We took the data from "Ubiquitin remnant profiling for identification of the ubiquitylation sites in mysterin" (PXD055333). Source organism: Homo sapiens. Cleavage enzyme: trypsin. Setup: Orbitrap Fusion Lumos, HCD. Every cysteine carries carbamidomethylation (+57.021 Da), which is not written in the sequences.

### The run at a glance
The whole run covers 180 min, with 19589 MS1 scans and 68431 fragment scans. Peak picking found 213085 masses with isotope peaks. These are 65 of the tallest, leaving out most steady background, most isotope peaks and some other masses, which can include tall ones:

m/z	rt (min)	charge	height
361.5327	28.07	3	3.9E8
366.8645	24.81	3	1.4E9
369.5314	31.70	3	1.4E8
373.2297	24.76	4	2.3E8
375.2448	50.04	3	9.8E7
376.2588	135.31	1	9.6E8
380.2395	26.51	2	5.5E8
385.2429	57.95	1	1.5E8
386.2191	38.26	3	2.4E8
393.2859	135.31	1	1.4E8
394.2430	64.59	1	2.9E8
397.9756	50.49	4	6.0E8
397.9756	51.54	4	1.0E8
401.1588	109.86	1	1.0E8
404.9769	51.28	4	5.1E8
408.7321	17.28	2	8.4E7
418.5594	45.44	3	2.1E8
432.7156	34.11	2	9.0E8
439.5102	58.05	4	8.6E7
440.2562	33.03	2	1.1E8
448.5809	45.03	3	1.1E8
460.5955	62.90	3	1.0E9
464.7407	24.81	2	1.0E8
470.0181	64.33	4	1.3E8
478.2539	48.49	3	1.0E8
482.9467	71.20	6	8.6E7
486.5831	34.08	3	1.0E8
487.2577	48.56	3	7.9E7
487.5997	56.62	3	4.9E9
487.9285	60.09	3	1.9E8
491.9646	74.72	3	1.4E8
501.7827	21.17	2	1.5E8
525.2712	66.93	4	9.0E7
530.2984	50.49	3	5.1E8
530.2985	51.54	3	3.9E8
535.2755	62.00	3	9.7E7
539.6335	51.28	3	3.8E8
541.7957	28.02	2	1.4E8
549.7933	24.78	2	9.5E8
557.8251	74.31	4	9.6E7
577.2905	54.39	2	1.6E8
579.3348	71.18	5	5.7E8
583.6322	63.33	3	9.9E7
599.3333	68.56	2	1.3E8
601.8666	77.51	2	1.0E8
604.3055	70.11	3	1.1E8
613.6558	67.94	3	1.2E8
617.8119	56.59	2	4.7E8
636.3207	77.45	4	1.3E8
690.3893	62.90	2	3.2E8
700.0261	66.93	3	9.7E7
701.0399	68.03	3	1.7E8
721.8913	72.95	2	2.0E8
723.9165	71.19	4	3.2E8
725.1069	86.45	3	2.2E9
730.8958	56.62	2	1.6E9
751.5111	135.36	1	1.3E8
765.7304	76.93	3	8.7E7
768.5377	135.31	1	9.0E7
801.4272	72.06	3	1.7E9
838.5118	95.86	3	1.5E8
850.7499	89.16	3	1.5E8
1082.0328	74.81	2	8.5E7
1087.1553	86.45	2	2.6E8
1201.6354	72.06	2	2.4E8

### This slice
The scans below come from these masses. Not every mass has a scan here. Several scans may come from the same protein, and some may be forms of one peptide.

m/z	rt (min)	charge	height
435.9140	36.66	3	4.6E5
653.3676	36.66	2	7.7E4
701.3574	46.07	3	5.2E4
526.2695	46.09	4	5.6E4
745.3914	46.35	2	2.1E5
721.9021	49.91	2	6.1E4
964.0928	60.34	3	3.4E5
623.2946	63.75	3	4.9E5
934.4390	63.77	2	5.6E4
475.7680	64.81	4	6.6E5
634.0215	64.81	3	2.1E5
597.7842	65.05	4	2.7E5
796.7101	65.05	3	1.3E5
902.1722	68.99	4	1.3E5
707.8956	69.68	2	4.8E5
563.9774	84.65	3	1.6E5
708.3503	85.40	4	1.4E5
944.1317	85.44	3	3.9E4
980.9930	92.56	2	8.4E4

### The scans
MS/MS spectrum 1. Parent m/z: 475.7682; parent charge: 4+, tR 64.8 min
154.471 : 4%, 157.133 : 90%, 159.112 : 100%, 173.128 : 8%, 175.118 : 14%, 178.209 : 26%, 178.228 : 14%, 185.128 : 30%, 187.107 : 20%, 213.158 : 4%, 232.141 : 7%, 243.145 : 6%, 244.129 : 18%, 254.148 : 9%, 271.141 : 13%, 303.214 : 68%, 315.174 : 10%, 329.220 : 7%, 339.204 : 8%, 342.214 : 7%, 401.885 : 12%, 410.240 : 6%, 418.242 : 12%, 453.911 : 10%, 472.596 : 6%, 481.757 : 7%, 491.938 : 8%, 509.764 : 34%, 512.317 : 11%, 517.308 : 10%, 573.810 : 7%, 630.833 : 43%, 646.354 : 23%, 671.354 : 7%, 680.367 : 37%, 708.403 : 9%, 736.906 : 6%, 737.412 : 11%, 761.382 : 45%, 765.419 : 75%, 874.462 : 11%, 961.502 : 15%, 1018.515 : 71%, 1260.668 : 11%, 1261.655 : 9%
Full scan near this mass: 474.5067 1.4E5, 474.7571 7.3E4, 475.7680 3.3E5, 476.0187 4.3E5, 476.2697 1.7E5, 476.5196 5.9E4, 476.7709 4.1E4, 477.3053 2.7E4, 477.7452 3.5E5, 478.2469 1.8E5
Best hit: ALSVGLVK(gg)GSIDEVDKR
Assignment confidence: high, 99%
Fragment assignments: {"175.12": "y1", "303.21": "y2", "418.24": "y3", "517.31": "y4", "646.35": "y5", "761.38": "y6", "874.46": "y7", "961.50": "y8", "1018.52": "y9", "509.76": "y9^2+", "1260.67": "y10", "630.83": "y10^2+", "680.37": "y11^2+", "453.91": "y11^3+", "736.91": "y12^2+", "765.42": "y13^2+", "185.13": "b2", "671.35": "y11-H2O^2+", "254.15": "b3-H2O", "410.24": "b5-H2O", "157.13": "a2", "159.11": "internal SV-CO", "187.11": "internal SV", "213.16": "internal LV", "244.13": "internal DK", "342.21": "internal VK(gg)", "512.32": "internal GLVK(gg)"}

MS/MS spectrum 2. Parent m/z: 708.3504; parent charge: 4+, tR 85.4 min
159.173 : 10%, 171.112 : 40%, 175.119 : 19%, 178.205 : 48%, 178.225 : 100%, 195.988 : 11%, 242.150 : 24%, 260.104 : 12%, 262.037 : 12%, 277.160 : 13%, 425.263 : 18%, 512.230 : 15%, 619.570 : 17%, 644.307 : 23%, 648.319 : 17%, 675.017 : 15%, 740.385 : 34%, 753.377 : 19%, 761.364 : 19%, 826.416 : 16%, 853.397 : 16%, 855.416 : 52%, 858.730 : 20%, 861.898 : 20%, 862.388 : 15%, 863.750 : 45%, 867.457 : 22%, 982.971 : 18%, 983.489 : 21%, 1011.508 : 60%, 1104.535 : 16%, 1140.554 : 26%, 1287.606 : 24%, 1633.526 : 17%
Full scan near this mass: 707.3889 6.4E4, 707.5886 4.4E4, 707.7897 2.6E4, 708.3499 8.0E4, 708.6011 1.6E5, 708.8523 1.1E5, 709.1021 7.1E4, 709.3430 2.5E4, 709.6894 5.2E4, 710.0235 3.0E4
Best hit: IGAPGVEEIK(gg)SNSFFEGVDWEHIR
Assignment confidence: high, 99%
Fragment assignments: {"175.12": "y1", "425.26": "y3", "740.39": "y5", "855.42": "y6", "1011.51": "y8", "1140.55": "y9", "1287.61": "y10", "644.31": "y10^2+", "761.36": "y12^2+", "861.90": "y14^2+", "982.97": "y15^2+", "863.75": "y21^3+", "171.11": "b2", "242.15": "b3", "753.38": "b8", "853.40": "y14-NH3^2+"}

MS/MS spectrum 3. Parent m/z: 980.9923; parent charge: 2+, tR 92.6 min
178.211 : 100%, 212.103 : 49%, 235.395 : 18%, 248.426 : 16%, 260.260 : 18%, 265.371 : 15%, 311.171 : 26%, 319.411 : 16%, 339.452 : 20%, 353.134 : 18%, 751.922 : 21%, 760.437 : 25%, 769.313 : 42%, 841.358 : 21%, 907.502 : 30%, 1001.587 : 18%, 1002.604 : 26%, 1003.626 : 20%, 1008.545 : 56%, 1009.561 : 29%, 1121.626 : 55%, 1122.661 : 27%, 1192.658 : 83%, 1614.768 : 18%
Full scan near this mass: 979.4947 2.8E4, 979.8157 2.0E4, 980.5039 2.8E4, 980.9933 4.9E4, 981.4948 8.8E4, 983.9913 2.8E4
Best hit: (pyro)-QMTDPNVALTFLEK(gg)TR
Assignment confidence: fairly high, 90%
Fragment assignments: {"760.44": "y5", "907.50": "y6", "1008.55": "y7", "1121.63": "y8", "1192.66": "y9", "751.92": "y12^2+", "769.31": "b7", "212.10": "internal PN", "311.17": "internal PNV"}

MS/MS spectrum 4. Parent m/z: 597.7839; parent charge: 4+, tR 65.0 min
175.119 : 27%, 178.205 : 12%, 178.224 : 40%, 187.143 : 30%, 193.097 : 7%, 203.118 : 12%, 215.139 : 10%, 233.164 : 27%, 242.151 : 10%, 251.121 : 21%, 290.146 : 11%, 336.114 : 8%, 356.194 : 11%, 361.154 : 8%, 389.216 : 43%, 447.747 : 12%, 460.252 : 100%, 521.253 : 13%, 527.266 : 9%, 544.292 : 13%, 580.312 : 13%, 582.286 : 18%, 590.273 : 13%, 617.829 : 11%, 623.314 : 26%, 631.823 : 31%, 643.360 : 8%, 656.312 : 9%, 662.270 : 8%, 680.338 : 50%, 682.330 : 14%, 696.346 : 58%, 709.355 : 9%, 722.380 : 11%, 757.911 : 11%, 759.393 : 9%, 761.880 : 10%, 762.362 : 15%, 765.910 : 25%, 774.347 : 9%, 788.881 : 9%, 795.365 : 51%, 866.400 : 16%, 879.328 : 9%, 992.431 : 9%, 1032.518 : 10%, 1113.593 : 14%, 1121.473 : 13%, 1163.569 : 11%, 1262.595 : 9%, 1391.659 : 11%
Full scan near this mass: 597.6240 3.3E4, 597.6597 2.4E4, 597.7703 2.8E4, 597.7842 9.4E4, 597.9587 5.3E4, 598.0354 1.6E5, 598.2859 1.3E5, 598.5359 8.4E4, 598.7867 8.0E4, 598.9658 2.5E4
Best hit: FMK(gg)SKPGAAMVEMADGYAVDR
Assignment confidence: fairly high, 90%
Not ruled out: FMKSK(gg)PGAAMVEMADGYAVDR [very low, 5%]
Fragment assignments for the first candidate: {"175.12": "y1", "290.15": "y2", "389.22": "y3", "460.25": "y4", "623.31": "y5", "680.34": "y6", "795.37": "y7", "866.40": "y8", "521.25": "b3", "1032.52": "b9", "1163.57": "b10", "582.29": "b10^2+", "631.82": "b11^2+", "696.35": "b12^2+", "590.27": "b4-H2O", "788.88": "b14-NH3^2+", "251.12": "a2", "527.27": "internal PGAAMV"}

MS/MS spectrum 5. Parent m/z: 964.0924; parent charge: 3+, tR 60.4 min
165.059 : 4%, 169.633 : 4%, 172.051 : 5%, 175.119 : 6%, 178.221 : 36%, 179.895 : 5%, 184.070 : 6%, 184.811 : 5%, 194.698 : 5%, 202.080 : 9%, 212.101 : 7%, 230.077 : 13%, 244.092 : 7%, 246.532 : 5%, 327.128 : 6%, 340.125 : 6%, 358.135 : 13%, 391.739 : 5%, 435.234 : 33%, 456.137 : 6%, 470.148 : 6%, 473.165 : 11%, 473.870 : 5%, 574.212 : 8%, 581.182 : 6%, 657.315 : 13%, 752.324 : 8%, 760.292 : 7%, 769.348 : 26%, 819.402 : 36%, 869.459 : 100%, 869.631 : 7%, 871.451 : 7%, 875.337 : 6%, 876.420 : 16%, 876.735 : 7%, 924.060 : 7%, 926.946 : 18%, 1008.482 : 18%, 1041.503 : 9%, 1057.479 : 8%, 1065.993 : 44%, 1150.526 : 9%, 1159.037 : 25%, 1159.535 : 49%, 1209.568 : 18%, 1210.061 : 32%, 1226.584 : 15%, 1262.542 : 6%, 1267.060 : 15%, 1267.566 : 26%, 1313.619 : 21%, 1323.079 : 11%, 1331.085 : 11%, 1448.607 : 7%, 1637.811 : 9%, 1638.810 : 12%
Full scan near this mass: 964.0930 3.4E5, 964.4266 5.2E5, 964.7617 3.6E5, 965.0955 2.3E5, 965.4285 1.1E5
Best hit: NDQDTWDYTNPNLSGQGDPGSNPNKR
Assignment confidence: high, 99%
Fragment assignments: {"175.12": "y1", "869.46": "y8", "435.23": "y8^2+", "1041.50": "y10", "1226.58": "y12", "1313.62": "y13", "657.32": "y13^2+", "1637.81": "y16", "819.40": "y16^2+", "876.42": "y17^2+", "926.95": "y18^2+", "1008.48": "y19^2+", "1065.99": "y20^2+", "1159.04": "y21^2+", "1209.57": "y22^2+", "1267.06": "y23^2+", "1331.09": "y24^2+", "230.08": "b2", "358.14": "b3", "473.17": "b4", "574.21": "b5", "760.29": "b6", "1057.48": "y20-NH3^2+", "1150.53": "y21-NH3^2+", "340.13": "b3-H2O", "456.14": "b4-NH3", "202.08": "a2", "212.10": "internal NP", "244.09": "internal DQ", "327.13": "internal GDPG", "1159.54": "y21^2+ iso1", "1210.06": "y22^2+ iso1", "1267.57": "y23^2+ iso1", "1638.81": "y16 iso1"}

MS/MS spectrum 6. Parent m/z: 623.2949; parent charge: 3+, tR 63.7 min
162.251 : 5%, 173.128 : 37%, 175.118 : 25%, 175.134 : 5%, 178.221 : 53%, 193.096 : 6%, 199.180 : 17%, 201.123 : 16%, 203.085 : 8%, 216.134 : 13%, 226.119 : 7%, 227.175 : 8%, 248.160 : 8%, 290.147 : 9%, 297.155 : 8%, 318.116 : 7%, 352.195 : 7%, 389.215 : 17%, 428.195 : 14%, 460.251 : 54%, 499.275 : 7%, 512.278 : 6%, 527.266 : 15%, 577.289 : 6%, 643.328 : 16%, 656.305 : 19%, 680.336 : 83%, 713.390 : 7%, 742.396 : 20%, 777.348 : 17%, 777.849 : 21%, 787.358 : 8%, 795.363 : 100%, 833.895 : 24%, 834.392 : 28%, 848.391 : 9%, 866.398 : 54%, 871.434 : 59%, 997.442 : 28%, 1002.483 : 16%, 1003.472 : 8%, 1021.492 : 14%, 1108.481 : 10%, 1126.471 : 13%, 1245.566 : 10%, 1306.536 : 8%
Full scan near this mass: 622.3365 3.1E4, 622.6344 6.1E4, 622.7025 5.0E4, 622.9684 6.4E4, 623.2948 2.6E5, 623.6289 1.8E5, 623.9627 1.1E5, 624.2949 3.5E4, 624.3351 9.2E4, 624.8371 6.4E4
Relative to scan 4, the neutral mass is about 520.24 Da lighter. Shared peaks include that scan's y1, y2, y3, y4, y6, y7 and y8. Shifted by that mass: that scan's b9 to 512.28 (b6 here), b10 to 643.33 (b7 here).
Best hit: SKPGAAMVEMADGYAVDR
Assignment confidence: high, 99%
Fragment assignments: {"175.12": "y1", "290.15": "y2", "389.22": "y3", "460.25": "y4", "680.34": "y6", "795.36": "y7", "866.40": "y8", "997.44": "y9", "1126.47": "y10", "216.13": "b2", "512.28": "b6", "643.33": "b7", "742.40": "b8", "871.43": "b9", "1002.48": "b10", "1245.57": "b13", "777.35": "y7-H2O", "848.39": "y8-H2O", "1108.48": "y10-H2O", "352.20": "b4-H2O", "203.09": "internal AM", "226.12": "internal PGA", "297.16": "internal PGAA", "428.20": "internal PGAAM", "527.27": "internal PGAAMV"}

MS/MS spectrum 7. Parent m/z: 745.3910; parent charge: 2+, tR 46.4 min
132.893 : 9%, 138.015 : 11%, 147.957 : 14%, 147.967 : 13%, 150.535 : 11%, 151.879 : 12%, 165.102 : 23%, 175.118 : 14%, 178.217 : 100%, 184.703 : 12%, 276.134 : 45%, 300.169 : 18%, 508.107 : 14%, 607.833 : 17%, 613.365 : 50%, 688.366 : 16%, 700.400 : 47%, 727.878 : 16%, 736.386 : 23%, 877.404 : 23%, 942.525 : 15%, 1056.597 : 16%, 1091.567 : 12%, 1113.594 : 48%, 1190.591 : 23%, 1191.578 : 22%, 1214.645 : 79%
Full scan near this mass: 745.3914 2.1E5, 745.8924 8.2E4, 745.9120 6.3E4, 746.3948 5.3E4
Best hit: FQTGNK(gg)SPEVLR
Assignment confidence: high, 99%
Fragment assignments: {"175.12": "y1", "613.37": "y5", "700.40": "y6", "942.53": "y7", "1056.60": "y8", "1113.59": "y9", "1214.65": "y10", "607.83": "y10^2+", "276.13": "b2", "877.40": "b7", "736.39": "p-H2O^2+"}

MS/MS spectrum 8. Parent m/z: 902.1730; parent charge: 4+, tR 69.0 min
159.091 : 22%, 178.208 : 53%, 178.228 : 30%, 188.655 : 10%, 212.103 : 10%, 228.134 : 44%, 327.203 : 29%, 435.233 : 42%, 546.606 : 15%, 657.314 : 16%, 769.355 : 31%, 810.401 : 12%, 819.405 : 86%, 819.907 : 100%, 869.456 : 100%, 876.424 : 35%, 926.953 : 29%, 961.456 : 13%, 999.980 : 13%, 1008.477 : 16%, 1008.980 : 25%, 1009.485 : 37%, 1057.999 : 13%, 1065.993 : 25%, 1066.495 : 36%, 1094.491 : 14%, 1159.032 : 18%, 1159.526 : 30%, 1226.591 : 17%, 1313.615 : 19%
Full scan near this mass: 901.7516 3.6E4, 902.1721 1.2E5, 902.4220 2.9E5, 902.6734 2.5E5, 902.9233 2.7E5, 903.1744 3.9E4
Against scan 5, this peptide measures about 715.41 Da heavier. The peaks in common include scan 5's y13, y13^2+, y16^2+, y17^2+, y18^2+, y19^2+, y20^2+ and y21^2+.
Best hit: LNVFK(gg)NDQDTWDYTNPNLSGQGDPGSNPNKR
Assignment confidence: fairly high, 90%
Fragment assignments: {"869.46": "y8", "435.23": "y8^2+", "1226.59": "y12", "1313.62": "y13", "657.31": "y13^2+", "819.41": "y16^2+", "546.61": "y16^3+", "876.42": "y17^2+", "926.95": "y18^2+", "1008.48": "y19^2+", "1065.99": "y20^2+", "1159.03": "y21^2+", "228.13": "b2", "327.20": "b3", "810.40": "y16-H2O^2+", "999.98": "y19-NH3^2+", "212.10": "internal NP", "159.09": "imm. W", "819.91": "y16^2+ iso1", "1008.98": "y19^2+ iso1", "1009.49": "y19^2+ iso2", "1066.50": "y20^2+ iso1", "1159.53": "y21^2+ iso1"}

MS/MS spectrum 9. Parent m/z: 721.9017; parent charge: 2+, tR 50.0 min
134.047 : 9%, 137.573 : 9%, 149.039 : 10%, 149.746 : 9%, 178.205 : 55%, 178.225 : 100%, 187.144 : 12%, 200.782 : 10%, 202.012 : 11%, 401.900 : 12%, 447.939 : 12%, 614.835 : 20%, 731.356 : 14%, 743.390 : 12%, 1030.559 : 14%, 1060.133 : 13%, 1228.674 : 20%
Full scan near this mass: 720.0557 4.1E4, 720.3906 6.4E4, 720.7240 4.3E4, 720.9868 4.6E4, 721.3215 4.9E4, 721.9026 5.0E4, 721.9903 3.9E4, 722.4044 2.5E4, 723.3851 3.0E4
Best hit: TIPTLNEGTVK(gg)R
Assignment confidence: low, 60%
Fragment assignments: {"1030.56": "y8", "1228.67": "y10", "614.84": "y10^2+", "187.14": "a2"}

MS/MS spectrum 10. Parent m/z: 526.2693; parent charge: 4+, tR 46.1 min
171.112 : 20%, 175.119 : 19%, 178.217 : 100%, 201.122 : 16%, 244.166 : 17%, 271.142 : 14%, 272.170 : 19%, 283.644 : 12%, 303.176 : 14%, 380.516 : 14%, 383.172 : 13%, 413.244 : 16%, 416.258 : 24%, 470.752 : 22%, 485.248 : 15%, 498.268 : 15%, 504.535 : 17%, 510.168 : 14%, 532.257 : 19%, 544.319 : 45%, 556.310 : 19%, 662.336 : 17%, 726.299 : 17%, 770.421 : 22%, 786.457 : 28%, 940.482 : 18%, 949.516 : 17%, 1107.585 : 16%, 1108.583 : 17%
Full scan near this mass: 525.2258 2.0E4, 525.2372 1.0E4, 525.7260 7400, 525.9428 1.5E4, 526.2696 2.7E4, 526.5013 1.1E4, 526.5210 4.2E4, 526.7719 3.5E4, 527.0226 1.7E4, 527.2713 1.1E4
Best hit: VAAQCSHAAVSAYK(gg)QIQR
Assignment confidence: fairly high, 90%
Fragment assignments: {"175.12": "y1", "303.18": "y2", "416.26": "y3", "544.32": "y4", "786.46": "y5", "949.52": "y6", "1107.59": "y8", "171.11": "b2", "1108.58": "y8 iso1"}

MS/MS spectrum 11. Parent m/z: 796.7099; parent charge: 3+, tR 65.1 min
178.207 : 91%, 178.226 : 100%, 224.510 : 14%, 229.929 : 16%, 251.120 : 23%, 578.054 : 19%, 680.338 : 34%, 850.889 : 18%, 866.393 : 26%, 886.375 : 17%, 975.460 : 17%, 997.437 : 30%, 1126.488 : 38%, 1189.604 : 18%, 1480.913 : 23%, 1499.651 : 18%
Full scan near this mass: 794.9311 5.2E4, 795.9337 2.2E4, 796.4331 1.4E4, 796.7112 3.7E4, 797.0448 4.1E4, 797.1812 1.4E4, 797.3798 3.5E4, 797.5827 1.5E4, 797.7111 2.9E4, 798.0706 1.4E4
Best hit: FMK(gg)SKPGAAMVEMADGYAVDR
Assignment confidence: very low, 30%
Not ruled out: FMKSK(gg)PGAAMVEMADGYAVDR [very low, 30%]
Fragment assignments for the first candidate: {"680.34": "y6", "866.39": "y8", "997.44": "y9", "1126.49": "y10", "251.12": "a2"}

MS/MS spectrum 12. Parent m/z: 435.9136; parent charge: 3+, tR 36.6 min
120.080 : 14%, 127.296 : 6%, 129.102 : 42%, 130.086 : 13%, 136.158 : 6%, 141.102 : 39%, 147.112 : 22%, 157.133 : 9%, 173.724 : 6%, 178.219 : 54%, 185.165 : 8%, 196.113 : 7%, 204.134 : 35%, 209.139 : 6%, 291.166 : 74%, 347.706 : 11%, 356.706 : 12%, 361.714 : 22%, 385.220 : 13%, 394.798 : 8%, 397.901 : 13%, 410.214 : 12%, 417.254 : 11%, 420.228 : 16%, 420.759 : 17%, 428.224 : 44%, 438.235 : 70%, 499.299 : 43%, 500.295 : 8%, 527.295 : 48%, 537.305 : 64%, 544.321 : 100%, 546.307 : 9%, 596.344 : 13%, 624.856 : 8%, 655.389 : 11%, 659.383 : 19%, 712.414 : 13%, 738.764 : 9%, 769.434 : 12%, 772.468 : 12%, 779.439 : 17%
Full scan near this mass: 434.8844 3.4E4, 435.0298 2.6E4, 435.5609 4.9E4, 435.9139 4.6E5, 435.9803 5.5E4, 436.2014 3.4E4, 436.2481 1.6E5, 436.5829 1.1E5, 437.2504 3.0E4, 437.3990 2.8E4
Best hit: RPSSVK(gg)VFSGK
Assignment confidence: high, 99%
Fragment assignments: {"147.11": "y1", "204.13": "y2", "291.17": "y3", "438.24": "y4", "537.31": "y5", "779.44": "y6", "428.22": "b4", "527.30": "b5", "769.43": "b6", "385.22": "b6^2+", "129.10": "y1-H2O", "130.09": "y1-NH3", "420.23": "y4-H2O", "410.21": "b4-H2O", "499.30": "a5", "120.08": "imm. F"}

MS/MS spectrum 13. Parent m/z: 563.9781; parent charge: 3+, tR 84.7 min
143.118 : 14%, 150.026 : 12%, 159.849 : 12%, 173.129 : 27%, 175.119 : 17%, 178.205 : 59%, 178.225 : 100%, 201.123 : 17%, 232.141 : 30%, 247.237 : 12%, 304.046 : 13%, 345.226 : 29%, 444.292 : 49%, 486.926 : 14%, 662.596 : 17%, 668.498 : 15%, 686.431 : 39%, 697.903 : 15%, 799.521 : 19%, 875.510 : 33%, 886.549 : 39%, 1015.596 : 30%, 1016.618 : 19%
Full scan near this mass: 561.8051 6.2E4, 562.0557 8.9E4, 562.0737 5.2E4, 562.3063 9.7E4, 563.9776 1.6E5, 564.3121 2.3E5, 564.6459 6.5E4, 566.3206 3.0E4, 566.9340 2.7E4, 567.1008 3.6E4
Best hit: LGLEDFESLK(gg)VIGR
Assignment confidence: high, 99%
Fragment assignments: {"175.12": "y1", "232.14": "y2", "345.23": "y3", "444.29": "y4", "686.43": "y5", "799.52": "y6", "886.55": "y7", "1015.60": "y8", "143.12": "a2", "173.13": "internal SL-CO", "201.12": "internal SL"}

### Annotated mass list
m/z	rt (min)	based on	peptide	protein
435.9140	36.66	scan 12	RPSSVK(gg)VFSGK	HNRNPL
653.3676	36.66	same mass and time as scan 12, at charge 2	RPSSVK(gg)VFSGK	HNRNPL
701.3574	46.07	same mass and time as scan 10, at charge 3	VAAQCSHAAVSAYK(gg)QIQR	PTRH2
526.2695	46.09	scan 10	VAAQCSHAAVSAYK(gg)QIQR	PTRH2
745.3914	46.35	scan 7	FQTGNK(gg)SPEVLR	CLCC1
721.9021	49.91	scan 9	TIPTLNEGTVK(gg)R (uncertain)	HERC5, if the peptide is right
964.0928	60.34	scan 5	NDQDTWDYTNPNLSGQGDPGSNPNKR	HNRNPL
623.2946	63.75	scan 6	SKPGAAMVEMADGYAVDR	HNRNPL
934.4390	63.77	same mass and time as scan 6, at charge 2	SKPGAAMVEMADGYAVDR	HNRNPL
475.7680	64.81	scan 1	ALSVGLVK(gg)GSIDEVDKR	PSMD13
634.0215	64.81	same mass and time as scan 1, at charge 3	ALSVGLVK(gg)GSIDEVDKR	PSMD13
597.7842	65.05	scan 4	FMK(gg)SKPGAAMVEMADGYAVDR (site uncertain)	HNRNPL
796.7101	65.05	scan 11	FMK(gg)SKPGAAMVEMADGYAVDR (only a guess)	HNRNPL, if the peptide is right
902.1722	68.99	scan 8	LNVFK(gg)NDQDTWDYTNPNLSGQGDPGSNPNKR	HNRNPL
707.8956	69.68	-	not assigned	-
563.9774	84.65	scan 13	LGLEDFESLK(gg)VIGR	STK38
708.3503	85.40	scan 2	IGAPGVEEIK(gg)SNSFFEGVDWEHIR	STK38
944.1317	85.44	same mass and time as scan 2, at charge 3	IGAPGVEEIK(gg)SNSFFEGVDWEHIR	STK38
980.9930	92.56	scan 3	(pyro)-QMTDPNVALTFLEK(gg)TR	PSMD13

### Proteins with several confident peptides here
- Scans 1 and 3: 2 peptides of 26S proteasome non-ATPase regulatory subunit 13 (PSMD13, Q9UNM6). These scans cover residues 86-101 and 314-330 of its 376 residues.
- Scans 2 and 13: 2 peptides of Serine/threonine-protein kinase 38 (STK38, Q15208). These scans cover residues 84-97 and 368-391 of its 465 residues.
- Scans 4, 5, 6, 8 and 12: 5 peptides of Heterogeneous nuclear ribonucleoprotein L (HNRNPL, P14866). These scans cover residues 273-303, 414-434 and 528-538 of its 589 residues. Scan 11 may belong here too.